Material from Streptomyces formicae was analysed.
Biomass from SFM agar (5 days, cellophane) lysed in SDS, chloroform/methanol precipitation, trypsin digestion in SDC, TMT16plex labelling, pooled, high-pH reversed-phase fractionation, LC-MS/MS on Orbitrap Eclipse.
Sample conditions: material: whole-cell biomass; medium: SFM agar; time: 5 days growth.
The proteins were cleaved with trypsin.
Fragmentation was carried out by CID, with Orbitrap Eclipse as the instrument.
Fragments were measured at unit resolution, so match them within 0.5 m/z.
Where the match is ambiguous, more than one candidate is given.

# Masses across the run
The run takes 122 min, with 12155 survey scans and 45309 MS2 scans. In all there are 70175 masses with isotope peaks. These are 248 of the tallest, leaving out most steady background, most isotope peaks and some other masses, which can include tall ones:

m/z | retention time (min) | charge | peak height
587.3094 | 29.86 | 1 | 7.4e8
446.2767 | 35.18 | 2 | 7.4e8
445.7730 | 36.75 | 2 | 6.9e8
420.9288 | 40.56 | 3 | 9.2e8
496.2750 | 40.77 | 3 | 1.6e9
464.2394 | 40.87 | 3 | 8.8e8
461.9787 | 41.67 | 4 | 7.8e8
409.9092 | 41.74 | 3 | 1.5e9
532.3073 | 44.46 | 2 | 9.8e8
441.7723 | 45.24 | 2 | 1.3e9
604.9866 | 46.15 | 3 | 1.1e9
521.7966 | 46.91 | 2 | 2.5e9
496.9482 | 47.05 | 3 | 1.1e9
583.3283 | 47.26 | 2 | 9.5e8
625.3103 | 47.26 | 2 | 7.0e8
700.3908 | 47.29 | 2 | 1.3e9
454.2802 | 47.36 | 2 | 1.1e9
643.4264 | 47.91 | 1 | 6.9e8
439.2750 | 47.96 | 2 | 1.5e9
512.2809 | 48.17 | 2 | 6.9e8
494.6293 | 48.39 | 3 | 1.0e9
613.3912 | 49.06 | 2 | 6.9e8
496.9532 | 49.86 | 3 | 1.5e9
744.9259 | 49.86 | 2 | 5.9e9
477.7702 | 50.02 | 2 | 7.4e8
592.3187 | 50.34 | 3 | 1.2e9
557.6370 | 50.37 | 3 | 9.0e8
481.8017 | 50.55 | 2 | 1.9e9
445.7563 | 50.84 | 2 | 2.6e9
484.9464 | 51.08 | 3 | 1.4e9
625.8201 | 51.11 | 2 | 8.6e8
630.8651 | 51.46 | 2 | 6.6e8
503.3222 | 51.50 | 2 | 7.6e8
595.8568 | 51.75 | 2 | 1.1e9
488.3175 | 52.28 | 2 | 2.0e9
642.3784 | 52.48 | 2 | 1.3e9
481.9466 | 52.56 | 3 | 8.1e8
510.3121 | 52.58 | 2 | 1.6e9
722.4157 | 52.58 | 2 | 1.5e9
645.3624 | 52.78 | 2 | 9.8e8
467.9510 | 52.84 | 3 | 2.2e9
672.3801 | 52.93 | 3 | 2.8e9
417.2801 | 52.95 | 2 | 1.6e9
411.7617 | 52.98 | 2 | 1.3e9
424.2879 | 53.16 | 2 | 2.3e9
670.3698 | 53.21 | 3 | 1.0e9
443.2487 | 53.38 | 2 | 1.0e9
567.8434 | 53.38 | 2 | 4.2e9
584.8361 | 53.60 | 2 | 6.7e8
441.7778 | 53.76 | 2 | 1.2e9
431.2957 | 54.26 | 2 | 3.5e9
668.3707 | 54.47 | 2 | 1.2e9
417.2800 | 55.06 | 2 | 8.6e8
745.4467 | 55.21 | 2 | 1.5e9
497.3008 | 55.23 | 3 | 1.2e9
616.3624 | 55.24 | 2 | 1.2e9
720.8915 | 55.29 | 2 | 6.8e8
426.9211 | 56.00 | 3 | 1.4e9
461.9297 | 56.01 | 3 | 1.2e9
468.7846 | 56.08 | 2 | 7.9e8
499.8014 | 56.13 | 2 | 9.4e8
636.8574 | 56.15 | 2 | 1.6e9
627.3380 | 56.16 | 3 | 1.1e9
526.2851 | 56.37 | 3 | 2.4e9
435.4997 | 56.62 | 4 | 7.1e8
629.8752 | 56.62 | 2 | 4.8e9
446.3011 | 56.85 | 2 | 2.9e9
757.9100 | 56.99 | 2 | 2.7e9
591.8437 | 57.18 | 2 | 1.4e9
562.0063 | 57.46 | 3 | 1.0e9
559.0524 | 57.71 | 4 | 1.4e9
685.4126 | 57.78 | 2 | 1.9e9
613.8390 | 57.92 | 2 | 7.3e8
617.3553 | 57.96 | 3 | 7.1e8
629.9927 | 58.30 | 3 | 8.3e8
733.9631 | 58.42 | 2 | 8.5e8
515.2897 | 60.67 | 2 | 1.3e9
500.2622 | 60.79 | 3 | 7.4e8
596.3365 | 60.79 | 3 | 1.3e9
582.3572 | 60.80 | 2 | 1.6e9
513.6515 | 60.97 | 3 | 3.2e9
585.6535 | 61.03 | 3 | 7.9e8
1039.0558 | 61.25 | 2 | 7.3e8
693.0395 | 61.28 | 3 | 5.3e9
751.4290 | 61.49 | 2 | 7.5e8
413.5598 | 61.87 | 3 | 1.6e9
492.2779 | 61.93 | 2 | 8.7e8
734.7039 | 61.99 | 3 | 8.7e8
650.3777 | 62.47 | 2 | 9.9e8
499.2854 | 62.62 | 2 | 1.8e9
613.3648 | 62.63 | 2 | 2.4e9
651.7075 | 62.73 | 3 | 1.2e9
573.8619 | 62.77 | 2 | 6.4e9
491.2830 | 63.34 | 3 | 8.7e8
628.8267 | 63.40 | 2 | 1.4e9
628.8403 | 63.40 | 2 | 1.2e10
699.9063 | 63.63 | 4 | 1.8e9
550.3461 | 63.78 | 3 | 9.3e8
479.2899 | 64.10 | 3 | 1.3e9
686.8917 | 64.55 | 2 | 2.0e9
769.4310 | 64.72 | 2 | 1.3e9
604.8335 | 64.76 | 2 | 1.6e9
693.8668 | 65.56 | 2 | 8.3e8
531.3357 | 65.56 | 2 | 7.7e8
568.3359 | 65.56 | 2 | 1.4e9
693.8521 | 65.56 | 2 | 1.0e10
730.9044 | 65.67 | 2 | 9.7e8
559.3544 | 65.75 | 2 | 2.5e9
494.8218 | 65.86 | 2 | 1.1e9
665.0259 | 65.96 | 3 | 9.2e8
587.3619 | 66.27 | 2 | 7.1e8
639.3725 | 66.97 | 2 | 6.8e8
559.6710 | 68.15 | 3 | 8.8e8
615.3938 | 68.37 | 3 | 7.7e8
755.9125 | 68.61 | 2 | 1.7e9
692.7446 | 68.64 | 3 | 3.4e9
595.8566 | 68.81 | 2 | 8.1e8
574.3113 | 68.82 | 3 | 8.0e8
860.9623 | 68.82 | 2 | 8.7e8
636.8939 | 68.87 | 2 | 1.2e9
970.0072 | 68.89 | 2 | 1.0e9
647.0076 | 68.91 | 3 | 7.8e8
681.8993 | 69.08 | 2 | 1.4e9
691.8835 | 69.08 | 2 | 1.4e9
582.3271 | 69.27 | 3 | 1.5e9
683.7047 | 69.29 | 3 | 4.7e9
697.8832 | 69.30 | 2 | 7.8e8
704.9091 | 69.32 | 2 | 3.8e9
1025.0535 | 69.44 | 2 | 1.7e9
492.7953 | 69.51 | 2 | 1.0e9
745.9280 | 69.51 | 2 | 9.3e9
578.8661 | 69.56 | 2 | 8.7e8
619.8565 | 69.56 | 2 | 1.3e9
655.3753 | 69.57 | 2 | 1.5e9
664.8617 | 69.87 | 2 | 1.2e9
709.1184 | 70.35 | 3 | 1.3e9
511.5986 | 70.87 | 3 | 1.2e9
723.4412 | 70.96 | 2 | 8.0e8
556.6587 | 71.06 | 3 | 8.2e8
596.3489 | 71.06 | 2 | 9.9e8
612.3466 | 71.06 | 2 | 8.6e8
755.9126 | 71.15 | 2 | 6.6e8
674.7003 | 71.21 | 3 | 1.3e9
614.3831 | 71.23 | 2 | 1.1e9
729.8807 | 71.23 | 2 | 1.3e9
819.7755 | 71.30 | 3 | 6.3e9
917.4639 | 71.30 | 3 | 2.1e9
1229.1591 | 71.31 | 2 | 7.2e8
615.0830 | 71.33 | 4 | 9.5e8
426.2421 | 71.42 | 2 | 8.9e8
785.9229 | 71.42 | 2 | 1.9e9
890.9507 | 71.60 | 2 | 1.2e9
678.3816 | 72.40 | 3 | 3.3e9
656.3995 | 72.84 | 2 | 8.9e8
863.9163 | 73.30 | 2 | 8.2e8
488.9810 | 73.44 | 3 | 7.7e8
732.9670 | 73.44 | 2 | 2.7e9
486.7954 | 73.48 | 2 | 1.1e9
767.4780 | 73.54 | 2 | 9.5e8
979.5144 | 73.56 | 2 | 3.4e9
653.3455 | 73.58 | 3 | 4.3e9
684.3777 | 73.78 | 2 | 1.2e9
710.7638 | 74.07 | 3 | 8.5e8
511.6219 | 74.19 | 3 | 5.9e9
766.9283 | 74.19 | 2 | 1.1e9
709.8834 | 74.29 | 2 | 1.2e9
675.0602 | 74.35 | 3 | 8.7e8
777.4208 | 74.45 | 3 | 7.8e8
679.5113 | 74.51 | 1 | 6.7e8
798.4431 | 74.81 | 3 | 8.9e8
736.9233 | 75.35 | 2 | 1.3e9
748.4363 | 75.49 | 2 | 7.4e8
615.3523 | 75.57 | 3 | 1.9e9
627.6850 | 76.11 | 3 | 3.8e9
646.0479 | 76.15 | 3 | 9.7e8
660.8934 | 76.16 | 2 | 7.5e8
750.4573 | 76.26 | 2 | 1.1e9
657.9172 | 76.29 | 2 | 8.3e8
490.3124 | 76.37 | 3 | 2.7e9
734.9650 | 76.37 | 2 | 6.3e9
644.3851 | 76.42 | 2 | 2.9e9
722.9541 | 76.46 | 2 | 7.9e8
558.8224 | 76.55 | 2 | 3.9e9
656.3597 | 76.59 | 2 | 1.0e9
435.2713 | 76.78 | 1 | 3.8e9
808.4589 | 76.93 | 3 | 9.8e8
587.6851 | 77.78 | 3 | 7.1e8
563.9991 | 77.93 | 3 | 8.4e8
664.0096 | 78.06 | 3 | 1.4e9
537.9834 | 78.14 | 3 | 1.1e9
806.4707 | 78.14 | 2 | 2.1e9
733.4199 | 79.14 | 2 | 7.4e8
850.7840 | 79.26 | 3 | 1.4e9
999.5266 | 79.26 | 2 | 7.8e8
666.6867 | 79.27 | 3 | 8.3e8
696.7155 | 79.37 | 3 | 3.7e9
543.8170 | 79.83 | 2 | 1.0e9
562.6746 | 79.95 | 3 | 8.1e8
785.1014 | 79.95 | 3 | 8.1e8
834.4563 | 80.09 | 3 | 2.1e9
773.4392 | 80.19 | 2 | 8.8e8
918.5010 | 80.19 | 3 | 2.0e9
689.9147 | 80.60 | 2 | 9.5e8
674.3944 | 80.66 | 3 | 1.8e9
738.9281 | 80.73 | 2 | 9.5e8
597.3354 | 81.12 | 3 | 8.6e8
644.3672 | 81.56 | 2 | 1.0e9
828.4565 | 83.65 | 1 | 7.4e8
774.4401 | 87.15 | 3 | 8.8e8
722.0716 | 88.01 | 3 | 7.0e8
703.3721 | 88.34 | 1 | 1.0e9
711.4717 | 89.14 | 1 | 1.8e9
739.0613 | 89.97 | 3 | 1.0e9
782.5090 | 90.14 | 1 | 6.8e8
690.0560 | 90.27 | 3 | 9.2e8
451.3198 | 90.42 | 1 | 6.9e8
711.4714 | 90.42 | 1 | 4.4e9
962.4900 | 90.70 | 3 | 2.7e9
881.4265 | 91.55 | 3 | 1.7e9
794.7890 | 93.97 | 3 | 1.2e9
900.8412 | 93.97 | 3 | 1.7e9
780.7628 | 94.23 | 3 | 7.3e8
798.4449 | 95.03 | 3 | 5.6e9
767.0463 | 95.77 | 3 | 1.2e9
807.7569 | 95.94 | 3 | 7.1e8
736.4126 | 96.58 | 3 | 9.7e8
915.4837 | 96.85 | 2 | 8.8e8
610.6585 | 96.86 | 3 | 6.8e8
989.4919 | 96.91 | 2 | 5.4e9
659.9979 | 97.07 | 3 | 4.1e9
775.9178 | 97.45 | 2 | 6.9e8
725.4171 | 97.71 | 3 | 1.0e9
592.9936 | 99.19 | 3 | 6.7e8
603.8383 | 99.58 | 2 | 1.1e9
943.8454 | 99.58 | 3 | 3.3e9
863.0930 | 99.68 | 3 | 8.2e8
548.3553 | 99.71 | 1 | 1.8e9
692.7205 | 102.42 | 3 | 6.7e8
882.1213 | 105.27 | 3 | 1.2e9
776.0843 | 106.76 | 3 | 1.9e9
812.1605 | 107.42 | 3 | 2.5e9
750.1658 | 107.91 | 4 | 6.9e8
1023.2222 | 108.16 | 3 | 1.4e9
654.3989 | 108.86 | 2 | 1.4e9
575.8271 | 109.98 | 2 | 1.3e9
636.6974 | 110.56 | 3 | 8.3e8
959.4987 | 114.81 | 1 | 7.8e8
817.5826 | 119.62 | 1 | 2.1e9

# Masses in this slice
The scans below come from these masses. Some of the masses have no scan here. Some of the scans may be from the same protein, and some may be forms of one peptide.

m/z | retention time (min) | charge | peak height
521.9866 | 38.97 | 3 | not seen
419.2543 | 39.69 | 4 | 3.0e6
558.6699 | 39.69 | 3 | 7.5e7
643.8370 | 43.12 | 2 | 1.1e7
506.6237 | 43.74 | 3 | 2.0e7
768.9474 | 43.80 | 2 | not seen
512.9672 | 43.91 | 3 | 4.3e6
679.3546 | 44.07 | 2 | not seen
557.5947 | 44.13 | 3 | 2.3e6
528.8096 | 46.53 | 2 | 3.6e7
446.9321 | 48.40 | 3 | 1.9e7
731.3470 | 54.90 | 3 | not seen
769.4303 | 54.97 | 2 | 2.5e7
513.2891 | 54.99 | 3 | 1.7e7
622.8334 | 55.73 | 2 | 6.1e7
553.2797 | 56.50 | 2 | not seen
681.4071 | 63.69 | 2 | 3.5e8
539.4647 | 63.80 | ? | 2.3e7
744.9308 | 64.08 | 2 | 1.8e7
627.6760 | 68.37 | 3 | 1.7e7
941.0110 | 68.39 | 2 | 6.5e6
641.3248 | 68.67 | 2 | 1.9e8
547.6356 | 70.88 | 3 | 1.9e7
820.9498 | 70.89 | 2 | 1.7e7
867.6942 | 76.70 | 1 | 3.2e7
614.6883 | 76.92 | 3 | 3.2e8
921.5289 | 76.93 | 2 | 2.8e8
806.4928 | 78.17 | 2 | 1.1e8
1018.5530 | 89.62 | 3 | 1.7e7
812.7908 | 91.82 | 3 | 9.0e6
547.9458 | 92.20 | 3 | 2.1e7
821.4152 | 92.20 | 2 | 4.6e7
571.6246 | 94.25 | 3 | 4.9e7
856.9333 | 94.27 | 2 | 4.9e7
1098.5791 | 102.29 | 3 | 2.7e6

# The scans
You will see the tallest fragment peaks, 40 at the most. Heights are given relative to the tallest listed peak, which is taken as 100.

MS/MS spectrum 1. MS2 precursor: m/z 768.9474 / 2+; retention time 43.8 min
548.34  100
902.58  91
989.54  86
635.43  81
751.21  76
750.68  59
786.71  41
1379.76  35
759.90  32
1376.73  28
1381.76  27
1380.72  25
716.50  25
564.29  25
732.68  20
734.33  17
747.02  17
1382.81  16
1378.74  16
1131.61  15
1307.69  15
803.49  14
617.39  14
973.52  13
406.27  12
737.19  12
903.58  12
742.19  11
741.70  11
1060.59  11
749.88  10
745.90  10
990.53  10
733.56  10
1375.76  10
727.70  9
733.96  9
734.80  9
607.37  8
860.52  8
Explained peaks: 548.34 y2, 734.33 y4, 902.58 y6, 973.52 y7, 1060.59 y8, 1131.61 y9, 406.27 b1, 564.29 b3, 635.43 b4, 803.49 b6, 860.52 b7, 989.54 b8, 716.50 y4-H2O, 617.39 b4-H2O, 607.37 a4, 759.90 prec-H2O++, 903.58 y6 isotope, 990.53 b8 isotope
Plausible peptides: {"(+304.21)-TASAPAGEPK(+304.21)": "99%"}

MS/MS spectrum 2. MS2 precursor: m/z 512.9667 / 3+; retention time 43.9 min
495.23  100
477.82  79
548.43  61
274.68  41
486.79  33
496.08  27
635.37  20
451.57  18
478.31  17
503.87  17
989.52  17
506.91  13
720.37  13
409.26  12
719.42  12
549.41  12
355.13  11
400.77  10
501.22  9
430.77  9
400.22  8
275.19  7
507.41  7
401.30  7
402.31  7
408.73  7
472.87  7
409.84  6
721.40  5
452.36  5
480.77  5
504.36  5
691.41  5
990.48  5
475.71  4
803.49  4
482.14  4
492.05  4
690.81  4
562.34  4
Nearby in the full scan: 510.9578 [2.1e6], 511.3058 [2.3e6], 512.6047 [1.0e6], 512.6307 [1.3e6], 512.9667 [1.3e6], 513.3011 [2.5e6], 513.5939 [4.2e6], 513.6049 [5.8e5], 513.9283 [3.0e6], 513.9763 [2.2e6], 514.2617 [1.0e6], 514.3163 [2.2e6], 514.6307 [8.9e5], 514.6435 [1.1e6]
Same neutral mass as scan 1, in a different charge state and at about the same time. Recurring here: scan 1's b4, b6, b8 and y2.
Explained peaks: 548.43 y2, 274.68 y2++, 635.37 b4, 803.49 b6, 430.77 b7++, 989.52 b8, 495.23 b8++, 478.31 y7-H2O++, 451.57 y1 or y6++, 549.41 y2 isotope, 990.48 b8 isotope
Plausible peptides: {"(+304.21)-TASAPAGEPK(+304.21)": "99%"}

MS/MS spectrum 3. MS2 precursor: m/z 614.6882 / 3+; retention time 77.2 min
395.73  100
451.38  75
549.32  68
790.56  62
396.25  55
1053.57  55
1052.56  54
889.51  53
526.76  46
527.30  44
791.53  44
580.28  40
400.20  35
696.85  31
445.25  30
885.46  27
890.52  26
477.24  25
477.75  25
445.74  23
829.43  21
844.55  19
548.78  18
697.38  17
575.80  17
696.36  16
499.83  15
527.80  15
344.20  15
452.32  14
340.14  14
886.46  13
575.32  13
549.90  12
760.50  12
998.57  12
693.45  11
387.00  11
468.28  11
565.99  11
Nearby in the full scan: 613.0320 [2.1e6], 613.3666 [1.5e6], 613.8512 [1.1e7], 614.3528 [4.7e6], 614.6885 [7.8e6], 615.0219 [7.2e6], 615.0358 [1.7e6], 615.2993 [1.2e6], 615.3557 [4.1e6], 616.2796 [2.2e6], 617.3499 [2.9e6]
Explained peaks: 451.38 y1, 580.28 y2, 693.45 y3, 790.56 y4, 395.73 y4++, 477.75 y5++, 477.24 b2, 760.50 b5, 889.51 b6, 445.25 b6++, 1052.56 b7, 526.76 b7++, 575.80 b8++, 696.85 b10++, 468.28 y5-H2O++, 452.32 y1 isotope, 890.52 b6 isotope
Plausible peptides: {"(+304.21)-GDLAVEYPLEK(+304.21)": "99%"}

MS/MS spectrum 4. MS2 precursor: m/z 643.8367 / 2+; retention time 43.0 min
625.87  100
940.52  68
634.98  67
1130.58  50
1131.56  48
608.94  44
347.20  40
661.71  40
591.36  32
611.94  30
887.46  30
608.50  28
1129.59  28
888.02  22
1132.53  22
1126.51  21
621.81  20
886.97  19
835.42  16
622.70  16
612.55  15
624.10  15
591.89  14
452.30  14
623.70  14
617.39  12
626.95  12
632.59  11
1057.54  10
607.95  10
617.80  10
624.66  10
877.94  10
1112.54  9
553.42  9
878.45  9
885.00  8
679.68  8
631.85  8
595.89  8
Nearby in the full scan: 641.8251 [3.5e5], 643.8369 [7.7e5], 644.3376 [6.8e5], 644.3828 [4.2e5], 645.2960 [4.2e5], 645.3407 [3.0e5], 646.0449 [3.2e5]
Explained peaks: 347.20 y3, 835.42 y8, 452.30 b1, 553.42 b2, 940.52 b6, 1112.54 b8, 634.98 prec-H2O++
Plausible peptides: {"(+304.21)-FTQSGDTAR": "95%"}

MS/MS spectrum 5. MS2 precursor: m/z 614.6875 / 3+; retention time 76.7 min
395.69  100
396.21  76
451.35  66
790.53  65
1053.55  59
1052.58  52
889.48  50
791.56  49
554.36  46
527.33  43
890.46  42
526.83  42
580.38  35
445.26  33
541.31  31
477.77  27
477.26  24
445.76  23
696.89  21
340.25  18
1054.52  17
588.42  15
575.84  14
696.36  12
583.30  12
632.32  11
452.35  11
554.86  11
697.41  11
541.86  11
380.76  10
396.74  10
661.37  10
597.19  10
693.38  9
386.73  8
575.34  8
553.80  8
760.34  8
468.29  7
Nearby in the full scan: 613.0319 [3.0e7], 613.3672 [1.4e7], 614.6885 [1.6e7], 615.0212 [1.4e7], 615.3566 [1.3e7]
The same precursor as scan 3. Recurring here: scan 3's b7++, b8++, b10++, y1, y2, y3, y4 and y5++.
Explained peaks: 451.35 y1, 580.38 y2, 693.38 y3, 790.53 y4, 477.77 y5++, 541.86 y6++, 661.37 b4, 760.34 b5, 380.76 b5++, 889.48 b6, 445.26 b6++, 1052.58 b7, 526.83 b7++, 575.34 b8++, 632.32 b9++, 696.36 b10++, 468.29 y5-H2O++, 452.35 y1 isotope
Plausible peptides: {"(+304.21)-GDLAVEYPLEK(+304.21)": "99%"}

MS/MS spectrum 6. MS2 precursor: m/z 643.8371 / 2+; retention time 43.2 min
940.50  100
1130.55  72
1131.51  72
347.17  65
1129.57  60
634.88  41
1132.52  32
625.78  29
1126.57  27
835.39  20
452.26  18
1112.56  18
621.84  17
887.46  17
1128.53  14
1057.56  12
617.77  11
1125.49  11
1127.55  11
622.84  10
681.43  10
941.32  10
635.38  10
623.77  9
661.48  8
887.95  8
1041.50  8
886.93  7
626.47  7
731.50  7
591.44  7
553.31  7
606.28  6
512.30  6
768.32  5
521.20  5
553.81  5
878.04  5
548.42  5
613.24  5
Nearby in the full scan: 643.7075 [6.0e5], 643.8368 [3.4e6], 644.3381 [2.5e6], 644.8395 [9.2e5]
Same precursor as scan 4 and at about the same time. The peaks in common include scan 4's b1, b2, b6, b8, y3 and y8.
Explained peaks: 347.17 y3, 606.28 y6, 835.39 y8, 452.26 b1, 553.31 b2, 681.43 b3, 768.32 b4, 940.50 b6, 1041.50 b7, 1112.56 b8, 634.88 prec-H2O++, 941.32 b6 isotope
Plausible peptides: {"(+304.21)-FTQSGDTAR": "99%"}

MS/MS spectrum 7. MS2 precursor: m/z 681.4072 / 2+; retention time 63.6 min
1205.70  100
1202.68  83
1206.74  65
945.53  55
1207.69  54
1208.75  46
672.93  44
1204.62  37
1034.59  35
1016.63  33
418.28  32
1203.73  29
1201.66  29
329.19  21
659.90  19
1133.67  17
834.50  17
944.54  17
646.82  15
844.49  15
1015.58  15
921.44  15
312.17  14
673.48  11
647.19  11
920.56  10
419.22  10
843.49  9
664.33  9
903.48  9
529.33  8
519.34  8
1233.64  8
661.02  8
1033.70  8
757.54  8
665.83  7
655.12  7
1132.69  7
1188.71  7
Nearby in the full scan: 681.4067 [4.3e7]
Explained peaks: 329.19 y3, 529.33 y5, 843.49 y8, 944.54 y9, 418.28 b1, 519.34 b2, 920.56 b6, 1033.70 b7, 312.17 y3-NH3, 903.48 b6-NH3, 1015.58 b7-H2O, 1016.63 b7-NH3, 419.22 b1 isotope
Plausible peptides: {"(+304.21)-LTSQVSLPGR": "99%"}

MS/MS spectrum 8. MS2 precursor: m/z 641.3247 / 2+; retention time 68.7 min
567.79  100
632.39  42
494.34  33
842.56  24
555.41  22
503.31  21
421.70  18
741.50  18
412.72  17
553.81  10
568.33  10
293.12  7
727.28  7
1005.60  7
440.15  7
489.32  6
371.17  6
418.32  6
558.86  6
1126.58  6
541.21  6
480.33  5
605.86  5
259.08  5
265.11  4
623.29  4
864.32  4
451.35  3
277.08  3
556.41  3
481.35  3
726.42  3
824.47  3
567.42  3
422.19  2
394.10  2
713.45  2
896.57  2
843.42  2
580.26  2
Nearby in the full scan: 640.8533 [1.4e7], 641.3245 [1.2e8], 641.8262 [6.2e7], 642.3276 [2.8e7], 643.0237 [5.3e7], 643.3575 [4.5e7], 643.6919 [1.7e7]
Explained peaks: 277.08 y2, 440.15 y3, 541.21 y4, 727.28 y5, 864.32 y6, 418.32 b1, 555.41 b2, 741.50 b3, 842.56 b4, 421.70 b4++, 1005.60 b5, 503.31 b5++, 567.79 b6++, 259.08 y2-H2O, 422.19 y3-H2O, 824.47 b4-H2O, 412.72 b4-H2O++, 494.34 b5-H2O++, 713.45 a3, 632.39 prec-H2O++, 556.41 b2 isotope, 843.42 b4 isotope
Plausible peptides: {"(+304.21)-IHWTYEE": "99%"}

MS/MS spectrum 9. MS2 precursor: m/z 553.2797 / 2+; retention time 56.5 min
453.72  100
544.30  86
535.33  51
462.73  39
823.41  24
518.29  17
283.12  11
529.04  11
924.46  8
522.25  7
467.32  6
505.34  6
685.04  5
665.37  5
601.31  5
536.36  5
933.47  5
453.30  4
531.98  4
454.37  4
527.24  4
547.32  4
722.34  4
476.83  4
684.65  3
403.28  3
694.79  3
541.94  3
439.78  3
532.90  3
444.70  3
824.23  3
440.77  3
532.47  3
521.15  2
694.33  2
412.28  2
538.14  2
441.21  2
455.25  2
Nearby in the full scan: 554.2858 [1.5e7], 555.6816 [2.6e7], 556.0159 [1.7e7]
Explained peaks: 283.12 y2, 441.21 y4, 601.31 y5, 505.34 b2, 665.37 b3, 722.34 b4, 823.41 b5, 924.46 b6, 544.30 prec-H2O++, 824.23 b5 isotope
Plausible peptides: {"(+304.21)-SIC(+57.02)GTTY": "98%"}

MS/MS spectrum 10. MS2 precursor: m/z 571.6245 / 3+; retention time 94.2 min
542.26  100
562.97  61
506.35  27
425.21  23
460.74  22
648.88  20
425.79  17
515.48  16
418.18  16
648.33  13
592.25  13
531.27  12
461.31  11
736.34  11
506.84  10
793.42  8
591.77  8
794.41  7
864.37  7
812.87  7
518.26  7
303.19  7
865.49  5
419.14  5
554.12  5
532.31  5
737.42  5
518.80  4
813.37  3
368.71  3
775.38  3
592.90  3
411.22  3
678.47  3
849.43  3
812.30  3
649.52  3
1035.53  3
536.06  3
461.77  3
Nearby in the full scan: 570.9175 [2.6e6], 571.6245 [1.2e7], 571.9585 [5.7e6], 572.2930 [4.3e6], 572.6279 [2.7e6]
Explained peaks: 303.19 y3, 418.18 y4, 531.27 y5, 678.47 y6, 793.42 y7, 864.37 y8, 736.34 b4, 849.43 b5, 425.21 b5++, 460.74 b6++, 1035.53 b7, 518.26 b7++, 592.25 b8++, 648.33 b9++, 812.30 b12++, 775.38 y7-H2O, 419.14 y4 isotope, 532.31 y5 isotope, 737.42 b4 isotope
Plausible peptides: {"(+304.21)-AAC(+57.02)EIADFLDGRA": "90%"}

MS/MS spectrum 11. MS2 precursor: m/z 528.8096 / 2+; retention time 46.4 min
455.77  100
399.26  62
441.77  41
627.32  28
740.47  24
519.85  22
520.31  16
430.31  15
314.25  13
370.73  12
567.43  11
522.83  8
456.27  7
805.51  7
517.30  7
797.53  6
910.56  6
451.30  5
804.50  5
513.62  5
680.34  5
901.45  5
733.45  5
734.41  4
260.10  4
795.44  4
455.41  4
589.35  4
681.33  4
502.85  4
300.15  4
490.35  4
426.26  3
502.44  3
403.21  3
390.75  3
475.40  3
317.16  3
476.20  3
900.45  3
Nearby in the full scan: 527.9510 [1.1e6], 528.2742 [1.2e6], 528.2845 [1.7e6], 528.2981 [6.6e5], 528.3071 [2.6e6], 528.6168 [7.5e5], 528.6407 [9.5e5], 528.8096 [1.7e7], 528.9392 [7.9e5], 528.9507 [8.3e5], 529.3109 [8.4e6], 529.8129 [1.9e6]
Explained peaks: 260.10 y2, 317.16 y3, 430.31 y4, 567.43 y5, 490.35 b2, 627.32 b3, 740.47 b4, 370.73 b4++, 797.53 b5, 399.26 b5++, 910.56 b6, 455.77 b6++, 300.15 y3-NH3, 519.85 prec-H2O++
Plausible peptides: {"(+304.21)-QGHIGIQ": "98%"}

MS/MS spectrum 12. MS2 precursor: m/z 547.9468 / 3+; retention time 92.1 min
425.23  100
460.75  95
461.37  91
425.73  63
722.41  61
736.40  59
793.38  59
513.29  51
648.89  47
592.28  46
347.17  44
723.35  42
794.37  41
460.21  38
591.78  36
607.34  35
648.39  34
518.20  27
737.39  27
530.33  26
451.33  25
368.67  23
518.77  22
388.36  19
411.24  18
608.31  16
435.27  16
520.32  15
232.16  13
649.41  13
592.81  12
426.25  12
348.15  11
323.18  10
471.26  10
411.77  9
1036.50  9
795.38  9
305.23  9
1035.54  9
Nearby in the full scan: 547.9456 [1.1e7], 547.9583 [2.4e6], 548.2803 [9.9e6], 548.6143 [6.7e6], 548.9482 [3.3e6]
Against scan 10, the neutral mass is about 71.03 Da lighter. Recurring here: that scan's b4, b6++, b8++ and b9++. Shifted by that mass: that scan's y3 to 232.16 (y2 here), y4 to 347.17 (y3 here), y5 to 460.21 (y4 here), y7 to 722.41 (y6 here), y8 to 793.38 (y7 here).
Explained peaks: 232.16 y2, 347.17 y3, 460.21 y4, 722.41 y6, 793.38 y7, 736.40 b4, 368.67 b4++, 460.75 b6++, 592.28 b8++, 648.39 b9++, 388.36 y7-H2O++, 518.20 y9++ or b7++, 607.34 y5 or b3, 1035.54 y9 or b7, 737.39 b4 isotope
Plausible peptides: {"(+304.21)-AAC(+57.02)EIADFLDGR": "99%"}

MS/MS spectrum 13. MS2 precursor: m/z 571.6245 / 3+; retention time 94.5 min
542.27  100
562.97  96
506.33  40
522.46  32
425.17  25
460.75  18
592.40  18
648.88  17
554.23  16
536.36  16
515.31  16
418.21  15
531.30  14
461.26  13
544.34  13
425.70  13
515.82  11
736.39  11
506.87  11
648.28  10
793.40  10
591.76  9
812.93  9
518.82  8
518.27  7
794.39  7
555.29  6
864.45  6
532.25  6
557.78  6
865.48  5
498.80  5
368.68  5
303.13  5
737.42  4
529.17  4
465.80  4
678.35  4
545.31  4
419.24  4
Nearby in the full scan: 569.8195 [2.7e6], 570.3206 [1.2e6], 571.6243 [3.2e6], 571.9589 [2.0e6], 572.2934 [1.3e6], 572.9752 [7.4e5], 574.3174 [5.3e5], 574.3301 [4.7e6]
Same precursor as scan 10 and at about the same time. The peaks in common include scan 10's b8++, b9++, y3, y4, y5, y6, y7 and y8.
Explained peaks: 303.13 y3, 418.21 y4, 531.30 y5, 678.35 y6, 793.40 y7, 864.45 y8, 554.23 y10++, 736.39 b4, 460.75 b6++, 518.27 b7++, 591.76 b8++, 648.28 b9++, 532.25 y5 isotope, 737.42 b4 isotope
Plausible peptides: {"(+304.21)-AAC(+57.02)EIADFLDGRA": "90%"}

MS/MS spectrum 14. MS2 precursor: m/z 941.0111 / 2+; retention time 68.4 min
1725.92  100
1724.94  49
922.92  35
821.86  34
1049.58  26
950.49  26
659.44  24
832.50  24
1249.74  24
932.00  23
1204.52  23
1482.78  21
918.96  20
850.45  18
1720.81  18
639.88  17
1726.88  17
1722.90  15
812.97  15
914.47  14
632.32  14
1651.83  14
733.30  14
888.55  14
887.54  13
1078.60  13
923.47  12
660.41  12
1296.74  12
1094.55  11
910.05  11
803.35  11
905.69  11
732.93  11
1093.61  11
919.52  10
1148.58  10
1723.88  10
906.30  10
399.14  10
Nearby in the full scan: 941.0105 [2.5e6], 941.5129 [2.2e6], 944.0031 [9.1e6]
Explained peaks: 803.35 y9, 950.49 y10, 1049.58 y11, 1148.58 y12, 1249.74 y13, 632.32 b5, 733.30 b6, 832.50 b7, 1078.60 b9, 399.14 y4-NH3, 932.00 prec-H2O++
Plausible peptides: {"(+304.21)-GGGGVTVVFGTATGPGSR": "90%"}

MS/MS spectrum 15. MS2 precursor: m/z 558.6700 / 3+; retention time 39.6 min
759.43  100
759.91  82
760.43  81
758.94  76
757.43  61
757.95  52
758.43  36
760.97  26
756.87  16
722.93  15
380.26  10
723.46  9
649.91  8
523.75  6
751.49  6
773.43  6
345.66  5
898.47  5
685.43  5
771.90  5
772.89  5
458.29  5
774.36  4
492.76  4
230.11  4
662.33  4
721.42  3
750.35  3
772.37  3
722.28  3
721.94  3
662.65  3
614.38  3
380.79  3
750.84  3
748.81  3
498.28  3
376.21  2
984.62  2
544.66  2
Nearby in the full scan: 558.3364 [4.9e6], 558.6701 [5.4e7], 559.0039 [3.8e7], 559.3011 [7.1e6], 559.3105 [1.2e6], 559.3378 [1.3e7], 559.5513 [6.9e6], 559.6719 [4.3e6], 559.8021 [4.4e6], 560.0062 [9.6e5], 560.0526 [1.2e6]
Explained peaks: 662.33 y4, 759.43 y5, 380.26 y5++, 984.62 y8, 492.76 y8++, 614.38 y10++, 649.91 y11++, 376.21 b1, 458.29 b7++
Plausible peptides: {"(+304.21)-AASRPAGPPGGK(+304.21)": "90%"}

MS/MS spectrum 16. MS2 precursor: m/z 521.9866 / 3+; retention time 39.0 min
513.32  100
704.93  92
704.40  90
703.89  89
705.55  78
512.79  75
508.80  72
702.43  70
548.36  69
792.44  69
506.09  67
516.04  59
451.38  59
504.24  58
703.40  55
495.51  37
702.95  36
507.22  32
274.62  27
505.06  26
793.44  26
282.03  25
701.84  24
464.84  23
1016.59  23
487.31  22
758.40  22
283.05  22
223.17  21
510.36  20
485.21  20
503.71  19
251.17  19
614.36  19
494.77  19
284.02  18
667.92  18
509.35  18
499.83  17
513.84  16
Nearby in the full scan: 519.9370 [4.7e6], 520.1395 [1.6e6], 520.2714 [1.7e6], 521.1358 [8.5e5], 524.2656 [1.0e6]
Explained peaks: 451.38 y1, 548.36 y2, 274.62 y2++, 704.40 y3, 1016.59 b7, 508.80 b7++, 499.83 b7-H2O++, 516.04 prec-H2O+++
Plausible peptides: {"(+304.21)-NAEAAVRPK(+304.21)": "50%", "(+304.21)-RASAPTGAPK(+304.21)": "5%"}
More than one sequence is compatible with the scan.

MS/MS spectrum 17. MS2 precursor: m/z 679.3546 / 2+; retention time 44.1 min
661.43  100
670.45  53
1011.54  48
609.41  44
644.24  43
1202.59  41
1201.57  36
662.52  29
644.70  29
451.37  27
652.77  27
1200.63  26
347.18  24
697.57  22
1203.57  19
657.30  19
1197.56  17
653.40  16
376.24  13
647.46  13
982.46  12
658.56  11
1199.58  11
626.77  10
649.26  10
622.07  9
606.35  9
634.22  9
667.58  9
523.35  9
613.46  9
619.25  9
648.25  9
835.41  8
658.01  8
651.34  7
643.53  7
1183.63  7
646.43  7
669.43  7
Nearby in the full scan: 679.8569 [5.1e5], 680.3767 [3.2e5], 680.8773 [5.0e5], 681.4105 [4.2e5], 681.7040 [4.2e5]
Compared with scan 6, this peptide measures about 71.04 Da heavier. Recurring here: scan 6's y3 and y8. Shifted by that mass: that scan's b1 to 523.35 (b2 here), b6 to 1011.54 (b7 here), b8 to 1183.63 (b9 here).
Explained peaks: 347.18 y3, 835.41 y8, 982.46 y9, 376.24 b1, 523.35 b2, 1011.54 b7, 1183.63 b9, 606.35 y6 or b3-H2O, 670.45 prec-H2O++
Plausible peptides: {"(+304.21)-AFTQSGDTAR": "99%"}

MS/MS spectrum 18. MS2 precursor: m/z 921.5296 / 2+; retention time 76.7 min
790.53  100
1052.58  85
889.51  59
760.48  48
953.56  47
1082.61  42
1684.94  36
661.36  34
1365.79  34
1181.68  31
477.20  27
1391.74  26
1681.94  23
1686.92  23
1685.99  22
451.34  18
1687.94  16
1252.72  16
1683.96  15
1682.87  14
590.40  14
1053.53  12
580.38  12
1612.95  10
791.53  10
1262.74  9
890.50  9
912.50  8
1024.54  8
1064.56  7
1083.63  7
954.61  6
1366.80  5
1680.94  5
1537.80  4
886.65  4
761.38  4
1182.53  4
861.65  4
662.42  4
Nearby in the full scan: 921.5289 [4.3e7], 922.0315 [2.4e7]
The same neutral mass as scan 3, at another charge. Recurring here: that scan's b2, b5, b6, b7, y1, y2 and y4.
Explained peaks: 451.34 y1, 580.38 y2, 790.53 y4, 953.56 y5, 1082.61 y6, 1181.68 y7, 1252.72 y8, 1365.79 y9, 477.20 b2, 590.40 b3, 661.36 b4, 760.48 b5, 889.51 b6, 1052.58 b7, 1262.74 b9, 1391.74 b10, 1064.56 y6-H2O, 861.65 a6, 1024.54 a7, 912.50 prec-H2O++, 662.42 b4 isotope, 761.38 b5 isotope, 791.53 y4 isotope, 890.50 b6 isotope, 954.61 y5 isotope, 1053.53 b7 isotope, 1083.63 y6 isotope, 1182.53 y7 isotope, 1366.80 y9 isotope
Plausible peptides: {"(+304.21)-GDLAVEYPLEK(+304.21)": "99%"}

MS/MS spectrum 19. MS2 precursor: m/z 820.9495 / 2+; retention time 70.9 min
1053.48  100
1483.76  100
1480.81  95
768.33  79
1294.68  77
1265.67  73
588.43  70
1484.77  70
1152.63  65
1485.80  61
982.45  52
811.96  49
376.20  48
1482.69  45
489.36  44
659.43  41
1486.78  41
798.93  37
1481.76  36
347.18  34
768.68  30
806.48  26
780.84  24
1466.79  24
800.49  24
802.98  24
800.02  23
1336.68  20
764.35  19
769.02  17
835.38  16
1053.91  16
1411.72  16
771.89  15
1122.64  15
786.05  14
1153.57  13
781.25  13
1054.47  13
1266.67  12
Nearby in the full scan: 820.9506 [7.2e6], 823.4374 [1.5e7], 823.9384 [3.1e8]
Relative to scan 17, this peptide measures about 283.19 Da heavier. The peaks in common include that scan's b1, y3, y8 and y9. Shifted by that mass: scan 17's b2 to 806.48 (b5 here), b7 to 1294.68 (b10 here), b9 to 1466.79 (b12 here).
Explained peaks: 347.18 y3, 835.38 y8, 982.45 y9, 1053.48 y10, 1152.63 y11, 1265.67 y12, 376.20 b1, 489.36 b2, 588.43 b3, 659.43 b4, 806.48 b5, 1122.64 b8, 1294.68 b10, 1466.79 b12, 811.96 prec-H2O++, 1153.57 y11 isotope, 1266.67 y12 isotope
Plausible peptides: {"(+304.21)-ALVAFTQSGDTAR": "99%"}

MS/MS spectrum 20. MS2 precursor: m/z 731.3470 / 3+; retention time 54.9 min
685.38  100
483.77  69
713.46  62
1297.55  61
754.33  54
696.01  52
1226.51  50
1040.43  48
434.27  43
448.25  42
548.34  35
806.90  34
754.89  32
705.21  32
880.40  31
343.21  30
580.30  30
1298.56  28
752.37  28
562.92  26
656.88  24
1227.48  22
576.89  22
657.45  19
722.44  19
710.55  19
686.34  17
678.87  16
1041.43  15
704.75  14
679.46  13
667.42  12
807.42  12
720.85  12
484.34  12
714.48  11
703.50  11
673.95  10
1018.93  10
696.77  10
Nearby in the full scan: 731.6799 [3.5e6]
Explained peaks: 580.30 y5, 752.37 y7, 1040.43 y9, 1226.51 y10, 1297.55 y11, 754.33 y13++, 548.34 b3, 685.38 b4, 343.21 b4++, 448.25 b6++, 483.77 b7++, 576.89 b8++, 656.88 b9++, 720.85 b10++, 806.90 b12++, 667.42 b4-H2O, 880.40 y8 or y15++, 686.34 b4 isotope, 1041.43 y9 isotope, 1227.48 y10 isotope, 1298.56 y11 isotope
Plausible peptides: {"(+304.21)-AGDHPIAWC(+57.02)QGDYQGGR": "99%"}

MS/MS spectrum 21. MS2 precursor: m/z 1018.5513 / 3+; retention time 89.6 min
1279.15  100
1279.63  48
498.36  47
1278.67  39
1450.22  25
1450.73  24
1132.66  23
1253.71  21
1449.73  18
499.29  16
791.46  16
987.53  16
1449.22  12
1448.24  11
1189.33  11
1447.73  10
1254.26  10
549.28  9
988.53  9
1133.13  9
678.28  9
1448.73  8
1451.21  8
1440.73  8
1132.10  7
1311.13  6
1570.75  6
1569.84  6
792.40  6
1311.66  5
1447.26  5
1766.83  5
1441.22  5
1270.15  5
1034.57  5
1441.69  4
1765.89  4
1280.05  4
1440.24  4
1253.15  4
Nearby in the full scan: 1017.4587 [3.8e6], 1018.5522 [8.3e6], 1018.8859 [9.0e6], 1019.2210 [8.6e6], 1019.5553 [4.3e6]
Explained peaks: 498.36 y4, 1132.10 y23++, 1253.15 y25++, 1311.13 y26++, 549.28 b2, 678.28 b3, 791.46 b4, 987.53 b6, 1279.15 b23++, 1440.73 b26++, 499.29 y4 isotope, 792.40 b4 isotope, 988.53 b6 isotope
Plausible peptides: {"(+304.21)-EDELPVPTAGSLGLAGAVSTDRDPLLR": "90%"}

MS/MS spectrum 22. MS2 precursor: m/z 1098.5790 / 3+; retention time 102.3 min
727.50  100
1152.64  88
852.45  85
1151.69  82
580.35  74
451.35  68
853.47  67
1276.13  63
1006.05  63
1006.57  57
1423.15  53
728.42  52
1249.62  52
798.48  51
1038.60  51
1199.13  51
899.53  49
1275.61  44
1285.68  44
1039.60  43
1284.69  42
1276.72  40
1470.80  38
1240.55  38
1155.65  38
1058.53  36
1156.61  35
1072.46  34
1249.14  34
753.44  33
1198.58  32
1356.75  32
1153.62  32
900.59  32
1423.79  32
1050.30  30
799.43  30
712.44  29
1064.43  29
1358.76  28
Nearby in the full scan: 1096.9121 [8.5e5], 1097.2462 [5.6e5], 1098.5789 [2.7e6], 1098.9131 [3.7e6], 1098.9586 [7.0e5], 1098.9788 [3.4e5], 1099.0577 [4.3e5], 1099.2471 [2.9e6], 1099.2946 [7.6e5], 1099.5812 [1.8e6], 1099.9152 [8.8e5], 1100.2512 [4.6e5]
Explained peaks: 451.35 y1, 580.35 y2, 727.50 y3, 798.48 y4, 899.53 y5, 1155.65 y7, 1284.69 y8, 1072.46 y17++, 753.44 b4, 852.45 b5, 1038.60 b6, 1151.69 b7, 1198.58 b19++, 728.42 y3 isotope, 799.43 y4 isotope, 900.59 y5 isotope, 1039.60 b6 isotope, 1156.61 y7 isotope
Plausible peptides: {"(+304.21)-YDAVVWLSTTGDVLNAEQQTAFEK(+304.21)": "90%"}

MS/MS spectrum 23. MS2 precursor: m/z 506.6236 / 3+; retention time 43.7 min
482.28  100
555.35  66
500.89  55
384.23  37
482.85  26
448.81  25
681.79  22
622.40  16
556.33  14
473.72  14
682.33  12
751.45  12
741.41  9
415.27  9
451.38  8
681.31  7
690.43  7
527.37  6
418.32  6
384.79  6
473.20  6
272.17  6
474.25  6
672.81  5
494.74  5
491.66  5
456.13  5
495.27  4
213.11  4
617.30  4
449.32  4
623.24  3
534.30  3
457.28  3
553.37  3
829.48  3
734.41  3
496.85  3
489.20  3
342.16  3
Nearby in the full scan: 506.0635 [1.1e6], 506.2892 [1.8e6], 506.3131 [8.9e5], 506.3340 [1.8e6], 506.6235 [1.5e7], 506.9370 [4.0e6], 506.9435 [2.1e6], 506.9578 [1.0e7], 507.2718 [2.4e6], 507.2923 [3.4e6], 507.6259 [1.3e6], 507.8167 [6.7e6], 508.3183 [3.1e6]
Explained peaks: 451.38 y1, 622.40 y3, 751.45 y4, 482.28 y6++, 418.32 b1, 555.35 b2, 384.23 b4++, 448.81 b5++, 534.30 b7++, 734.41 y4-NH3, 527.37 a2, 473.72 y6-NH3++ or y6-H2O++, 500.89 prec-H2O+++, 556.33 b2 isotope, 623.24 y3 isotope
Plausible peptides: {"(+304.21)-LHPDENGK(+304.21)": "98%"}

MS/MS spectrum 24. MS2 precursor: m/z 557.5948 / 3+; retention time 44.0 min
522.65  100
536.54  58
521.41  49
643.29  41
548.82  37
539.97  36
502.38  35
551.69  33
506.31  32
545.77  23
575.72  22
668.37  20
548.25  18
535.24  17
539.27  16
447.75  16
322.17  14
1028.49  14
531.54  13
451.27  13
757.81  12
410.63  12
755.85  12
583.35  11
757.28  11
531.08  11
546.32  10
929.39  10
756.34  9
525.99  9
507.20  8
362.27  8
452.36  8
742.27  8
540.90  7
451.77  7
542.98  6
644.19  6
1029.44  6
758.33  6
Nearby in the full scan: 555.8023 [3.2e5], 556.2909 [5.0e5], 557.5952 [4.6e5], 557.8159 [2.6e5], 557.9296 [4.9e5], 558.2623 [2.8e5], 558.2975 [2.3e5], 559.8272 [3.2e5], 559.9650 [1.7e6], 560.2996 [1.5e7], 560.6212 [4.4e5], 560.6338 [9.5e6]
Explained peaks: 506.31 y4, 643.29 y5, 322.17 y5++, 742.27 y6, 451.77 y7++, 502.38 y8++, 539.27 b2, 668.37 b3, 929.39 b5, 1028.49 b6, 583.35 b7++, 551.69 prec-H2O+++, 507.20 y4 isotope, 644.19 y5 isotope, 1029.44 b6 isotope
Plausible peptides: {"(+304.21)-FSETC(+57.02)VHC(+57.02)NGR": "99%"}

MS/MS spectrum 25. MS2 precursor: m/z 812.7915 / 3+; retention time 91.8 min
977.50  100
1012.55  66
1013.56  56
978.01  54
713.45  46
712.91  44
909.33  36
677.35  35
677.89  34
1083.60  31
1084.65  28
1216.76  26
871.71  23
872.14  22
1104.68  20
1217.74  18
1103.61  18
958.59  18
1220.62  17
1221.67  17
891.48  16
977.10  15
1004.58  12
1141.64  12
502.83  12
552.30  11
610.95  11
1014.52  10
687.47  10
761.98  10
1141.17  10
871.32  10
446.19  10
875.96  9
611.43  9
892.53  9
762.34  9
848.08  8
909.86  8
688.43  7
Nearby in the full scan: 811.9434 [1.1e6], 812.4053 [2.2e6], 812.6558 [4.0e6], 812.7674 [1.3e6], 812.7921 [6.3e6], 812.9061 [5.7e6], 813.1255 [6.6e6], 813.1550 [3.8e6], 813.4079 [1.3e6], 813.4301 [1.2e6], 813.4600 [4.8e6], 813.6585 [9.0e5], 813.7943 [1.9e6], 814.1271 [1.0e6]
Explained peaks: 687.47 y5, 1012.55 y8, 1083.60 y9, 1220.62 y10, 610.95 y10++, 762.34 b4, 891.48 b5, 1004.58 b6, 502.83 b6++, 1103.61 b7, 1216.76 b8, 677.35 b9++, 712.91 b10++, 875.96 b13++, 892.53 b5 isotope, 1217.74 b8 isotope
Plausible peptides: {"(+304.21)-LTENEIVIHAPLDVVWQR": "90%"}

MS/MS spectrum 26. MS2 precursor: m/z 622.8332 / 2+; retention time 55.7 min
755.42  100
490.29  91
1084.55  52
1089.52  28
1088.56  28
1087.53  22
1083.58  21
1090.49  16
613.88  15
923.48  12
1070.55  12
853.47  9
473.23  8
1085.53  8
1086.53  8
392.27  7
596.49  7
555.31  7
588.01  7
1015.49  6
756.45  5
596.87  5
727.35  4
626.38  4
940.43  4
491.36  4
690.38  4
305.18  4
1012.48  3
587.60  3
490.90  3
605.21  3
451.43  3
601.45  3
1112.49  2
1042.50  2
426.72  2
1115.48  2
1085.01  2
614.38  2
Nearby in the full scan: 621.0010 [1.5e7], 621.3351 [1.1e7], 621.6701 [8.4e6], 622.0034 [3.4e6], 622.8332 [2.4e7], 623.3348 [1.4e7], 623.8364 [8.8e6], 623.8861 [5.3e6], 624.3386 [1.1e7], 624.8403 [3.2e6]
Explained peaks: 490.29 y4, 690.38 y6, 853.47 y7, 392.27 b1, 555.31 b2, 626.38 b3, 755.42 b4, 923.48 b6, 1070.55 b7, 305.18 y2-NH3, 473.23 y4-NH3, 601.45 y5-H2O, 727.35 a4, 1042.50 a7, 613.88 prec-H2O++, 756.45 b4 isotope
Plausible peptides: {"(+304.21)-SYAEPAFR": "99%"}

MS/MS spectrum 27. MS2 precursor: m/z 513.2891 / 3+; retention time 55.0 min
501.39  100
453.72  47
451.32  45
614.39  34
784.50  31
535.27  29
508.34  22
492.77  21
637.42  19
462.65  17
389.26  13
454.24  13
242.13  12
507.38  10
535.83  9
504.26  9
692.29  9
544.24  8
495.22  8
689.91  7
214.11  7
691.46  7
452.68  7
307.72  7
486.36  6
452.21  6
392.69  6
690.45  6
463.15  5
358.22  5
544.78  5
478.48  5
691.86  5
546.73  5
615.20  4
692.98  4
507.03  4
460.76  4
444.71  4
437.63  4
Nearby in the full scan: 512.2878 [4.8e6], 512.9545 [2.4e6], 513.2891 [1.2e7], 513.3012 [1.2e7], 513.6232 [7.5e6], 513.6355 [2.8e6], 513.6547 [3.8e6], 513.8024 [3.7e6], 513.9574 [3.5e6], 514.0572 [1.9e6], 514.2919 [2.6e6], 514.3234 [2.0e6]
Explained peaks: 451.32 y1, 614.39 y2, 307.72 y2++, 358.22 y3++, 462.65 b6++, 544.24 b7++, 508.34 y6-H2O++, 453.72 b6-H2O++, 535.27 b7-H2O++, 637.42 a3, 507.38 prec-H2O+++, 452.21 y1 isotope, 615.20 y2 isotope
Plausible peptides: {"(+304.21)-SIC(+57.02)GTTYK(+304.21)": "99%"}

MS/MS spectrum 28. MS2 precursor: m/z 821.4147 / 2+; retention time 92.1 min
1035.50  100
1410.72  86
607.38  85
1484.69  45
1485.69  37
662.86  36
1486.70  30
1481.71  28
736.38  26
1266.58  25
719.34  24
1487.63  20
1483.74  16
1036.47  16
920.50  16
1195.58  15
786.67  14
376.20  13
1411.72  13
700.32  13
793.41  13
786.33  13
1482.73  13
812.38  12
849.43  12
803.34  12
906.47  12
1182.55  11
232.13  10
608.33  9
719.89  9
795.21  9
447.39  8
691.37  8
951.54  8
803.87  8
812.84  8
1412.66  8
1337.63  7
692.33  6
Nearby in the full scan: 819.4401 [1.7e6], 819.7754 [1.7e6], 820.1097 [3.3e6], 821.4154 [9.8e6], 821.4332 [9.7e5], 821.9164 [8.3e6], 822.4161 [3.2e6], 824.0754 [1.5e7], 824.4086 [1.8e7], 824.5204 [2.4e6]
Same neutral mass as scan 12, in a different charge state and at about the same time. Recurring here: scan 12's b4, y2 and y7.
Explained peaks: 232.13 y2, 793.41 y7, 906.47 y8, 1035.50 y9, 1195.58 y10, 1266.58 y11, 376.20 b1, 447.39 b2, 736.38 b4, 849.43 b5, 920.50 b6, 1182.55 b8, 1410.72 b10, 719.34 b4-NH3, 607.38 y5 or b3, 812.38 prec-H2O++, 1036.47 y9 isotope, 1411.72 b10 isotope
Plausible peptides: {"(+304.21)-AAC(+57.02)EIADFLDGR": "99%"}

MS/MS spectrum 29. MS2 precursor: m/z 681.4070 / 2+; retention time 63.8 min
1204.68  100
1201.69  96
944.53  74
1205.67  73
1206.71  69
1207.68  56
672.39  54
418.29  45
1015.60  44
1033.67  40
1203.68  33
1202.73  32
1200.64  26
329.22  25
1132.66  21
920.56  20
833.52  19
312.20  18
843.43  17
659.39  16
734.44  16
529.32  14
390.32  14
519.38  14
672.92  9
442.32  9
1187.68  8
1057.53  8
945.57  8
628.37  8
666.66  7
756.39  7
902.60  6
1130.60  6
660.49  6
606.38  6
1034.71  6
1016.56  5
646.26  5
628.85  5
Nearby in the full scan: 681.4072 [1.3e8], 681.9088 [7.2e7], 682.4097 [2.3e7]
The same precursor as scan 7 and at about the same time. Recurring here: that scan's b1, b2, b6, b7, y3, y5, y8 and y9.
Explained peaks: 329.22 y3, 442.32 y4, 529.32 y5, 628.37 y6, 756.39 y7, 843.43 y8, 944.53 y9, 418.29 b1, 519.38 b2, 606.38 b3, 734.44 b4, 833.52 b5, 920.56 b6, 1033.67 b7, 1130.60 b8, 1187.68 b9, 312.20 y3-NH3, 902.60 b6-H2O, 1015.60 b7-H2O, 390.32 a1, 672.39 prec-H2O++, 945.57 y9 isotope, 1034.71 b7 isotope
Plausible peptides: {"(+304.21)-LTSQVSLPGR": "99%"}

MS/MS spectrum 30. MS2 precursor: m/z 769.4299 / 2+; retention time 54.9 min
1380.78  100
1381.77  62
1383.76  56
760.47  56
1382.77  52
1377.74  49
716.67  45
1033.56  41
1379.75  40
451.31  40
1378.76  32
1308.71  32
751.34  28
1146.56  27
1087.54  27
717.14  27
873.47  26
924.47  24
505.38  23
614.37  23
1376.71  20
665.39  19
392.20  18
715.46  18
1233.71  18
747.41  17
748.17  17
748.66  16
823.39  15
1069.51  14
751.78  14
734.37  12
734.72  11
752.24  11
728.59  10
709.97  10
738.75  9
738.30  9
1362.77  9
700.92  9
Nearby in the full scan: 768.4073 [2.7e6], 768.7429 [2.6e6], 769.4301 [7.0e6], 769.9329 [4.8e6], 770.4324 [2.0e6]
Against scan 9, this peptide measures about 432.30 Da heavier. Shared peaks include that scan's b2, b3, b5 and b6. Shifted by that mass: that scan's y2 to 715.46 (y3 here), y4 to 873.47 (y5 here), y5 to 1033.56 (y6 here).
Explained peaks: 451.31 y1, 614.37 y2, 715.46 y3, 873.47 y5, 1033.56 y6, 1146.56 y7, 392.20 b1, 505.38 b2, 665.39 b3, 823.39 b5, 924.47 b6, 1087.54 b7, 1069.51 b7-H2O, 760.47 prec-H2O++
Plausible peptides: {"(+304.21)-SIC(+57.02)GTTYK(+304.21)": "99%"}

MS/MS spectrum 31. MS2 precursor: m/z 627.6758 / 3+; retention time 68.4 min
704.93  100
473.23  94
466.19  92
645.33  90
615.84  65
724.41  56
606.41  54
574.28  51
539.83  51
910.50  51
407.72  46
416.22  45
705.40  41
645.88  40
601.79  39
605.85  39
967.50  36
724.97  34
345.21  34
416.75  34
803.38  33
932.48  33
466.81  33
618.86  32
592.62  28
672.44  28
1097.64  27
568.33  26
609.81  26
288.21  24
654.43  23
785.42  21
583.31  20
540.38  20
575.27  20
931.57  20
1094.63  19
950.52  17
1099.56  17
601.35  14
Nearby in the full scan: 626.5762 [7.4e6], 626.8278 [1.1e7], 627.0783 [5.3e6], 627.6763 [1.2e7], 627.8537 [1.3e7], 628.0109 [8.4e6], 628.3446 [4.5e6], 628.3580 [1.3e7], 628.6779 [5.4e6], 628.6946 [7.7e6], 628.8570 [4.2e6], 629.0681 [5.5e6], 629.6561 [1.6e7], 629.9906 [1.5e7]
Explained peaks: 416.22 y4, 473.23 y5, 574.28 y6, 645.33 y7, 803.38 y9, 950.52 y10, 931.57 b8, 539.83 b9++, 568.33 b10++, 618.86 b11++, 654.43 b12++, 704.93 b13++, 785.42 y9-H2O, 609.81 b11-H2O++, 724.41 b14-H2O++, 575.27 y6 isotope
Plausible peptides: {"(+304.21)-GGGGVTVVFGTATGPGSR": "90%"}

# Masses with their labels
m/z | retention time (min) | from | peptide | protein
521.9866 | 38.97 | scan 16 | (+304.21)-NAEAAVRPK(+304.21) (uncertain) | -
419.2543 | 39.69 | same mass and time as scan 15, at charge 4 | (+304.21)-AASRPAGPPGGK(+304.21) | Ribonuclease E (A0A291Q8D8)
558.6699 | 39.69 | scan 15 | (+304.21)-AASRPAGPPGGK(+304.21) | Ribonuclease E (A0A291Q8D8)
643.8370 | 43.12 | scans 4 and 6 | (+304.21)-FTQSGDTAR | Pyruvate kinase (A0A291QGB3)
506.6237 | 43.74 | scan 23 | (+304.21)-LHPDENGK(+304.21) | PKS cyclase/dehydratase (A0A291QJP1)
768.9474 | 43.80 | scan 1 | (+304.21)-TASAPAGEPK(+304.21) | Ribonuclease E (A0A291Q8D8)
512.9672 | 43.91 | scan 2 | (+304.21)-TASAPAGEPK(+304.21) | Ribonuclease E (A0A291Q8D8)
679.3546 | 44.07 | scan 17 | (+304.21)-AFTQSGDTAR | Pyruvate kinase (A0A291QGB3)
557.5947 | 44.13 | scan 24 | (+304.21)-FSETC(+57.02)VHC(+57.02)NGR | Ribonuclease E (A0A291Q8D8)
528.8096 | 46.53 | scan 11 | (+304.21)-QGHIGIQ | Cytochrome (A0A291QJF7)
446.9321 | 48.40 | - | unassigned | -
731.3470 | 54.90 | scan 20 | (+304.21)-AGDHPIAWC(+57.02)QGDYQGGR | Cytochrome (A0A291QJF7)
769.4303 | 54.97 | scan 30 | (+304.21)-SIC(+57.02)GTTYK(+304.21) | Pyruvate kinase (A0A291QGB3)
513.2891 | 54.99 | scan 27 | (+304.21)-SIC(+57.02)GTTYK(+304.21) | Pyruvate kinase (A0A291QGB3)
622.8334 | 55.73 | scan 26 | (+304.21)-SYAEPAFR | Cytochrome (A0A291QJF7)
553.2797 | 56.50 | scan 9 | (+304.21)-SIC(+57.02)GTTY | Pyruvate kinase (A0A291QGB3)
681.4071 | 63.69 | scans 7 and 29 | (+304.21)-LTSQVSLPGR | Ribonuclease E (A0A291Q8D8)
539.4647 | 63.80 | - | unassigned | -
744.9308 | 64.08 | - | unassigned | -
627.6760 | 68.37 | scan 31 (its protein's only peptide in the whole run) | (+304.21)-GGGGVTVVFGTATGPGSR | Integrin-like protein (A0A291QMC9) (rests on one peptide)
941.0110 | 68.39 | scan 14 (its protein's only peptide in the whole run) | (+304.21)-GGGGVTVVFGTATGPGSR | Integrin-like protein (A0A291QMC9) (rests on one peptide)
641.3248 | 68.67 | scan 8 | (+304.21)-IHWTYEE | PKS cyclase/dehydratase (A0A291QJP1)
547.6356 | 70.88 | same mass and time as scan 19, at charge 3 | (+304.21)-ALVAFTQSGDTAR | Pyruvate kinase (A0A291QGB3)
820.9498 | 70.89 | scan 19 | (+304.21)-ALVAFTQSGDTAR | Pyruvate kinase (A0A291QGB3)
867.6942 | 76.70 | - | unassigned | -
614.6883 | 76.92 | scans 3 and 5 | (+304.21)-GDLAVEYPLEK(+304.21) | Pyruvate kinase (A0A291QGB3)
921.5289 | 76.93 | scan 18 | (+304.21)-GDLAVEYPLEK(+304.21) | Pyruvate kinase (A0A291QGB3)
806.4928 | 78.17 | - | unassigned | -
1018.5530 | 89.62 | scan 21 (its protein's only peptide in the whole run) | (+304.21)-EDELPVPTAGSLGLAGAVSTDRDPLLR | biotin--[biotin carboxyl-carrier protein] ligase (A0A291QEE3) (rests on one peptide)
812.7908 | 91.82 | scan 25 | (+304.21)-LTENEIVIHAPLDVVWQR | PKS cyclase/dehydratase (A0A291QJP1)
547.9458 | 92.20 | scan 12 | (+304.21)-AAC(+57.02)EIADFLDGR | Pyruvate kinase (A0A291QGB3)
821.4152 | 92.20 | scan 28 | (+304.21)-AAC(+57.02)EIADFLDGR | Pyruvate kinase (A0A291QGB3)
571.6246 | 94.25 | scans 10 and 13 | (+304.21)-AAC(+57.02)EIADFLDGRA | Pyruvate kinase (A0A291QGB3)
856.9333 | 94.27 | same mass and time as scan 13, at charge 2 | (+304.21)-AAC(+57.02)EIADFLDGRA | Pyruvate kinase (A0A291QGB3)
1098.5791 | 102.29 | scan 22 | (+304.21)-YDAVVWLSTTGDVLNAEQQTAFEK(+304.21) | Cytochrome (A0A291QJF7)

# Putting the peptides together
- Scans 1, 2, 7, 15, 24 and 29: 4 peptides of Ribonuclease E (KY5_2715c, A0A291Q8D8). These scans cover residues 29-40, 200-209, 659-668 and 943-953 of its 1325 residues.
- Scans 3, 4, 5, 6, 9, 10, 12, 13, 17, 18, 19, 27, 28 and 30: 8 peptides of Pyruvate kinase (KY5_5549c, A0A291QGB3). These scans cover residues 102-109, 242-252 and 360-384 of its 476 residues.
- Scans 8, 23 and 25: 3 peptides of PKS cyclase/dehydratase (KY5_6666c, A0A291QJP1). These scans cover residues 4-21, 54-61 and 93-99 of its 153 residues.
- Scans 11, 20, 22 and 26: 4 peptides of Cytochrome (KY5_6932, A0A291QJF7). These scans cover residues 89-112, 207-223, 235-242 and 423-429 of its 464 residues.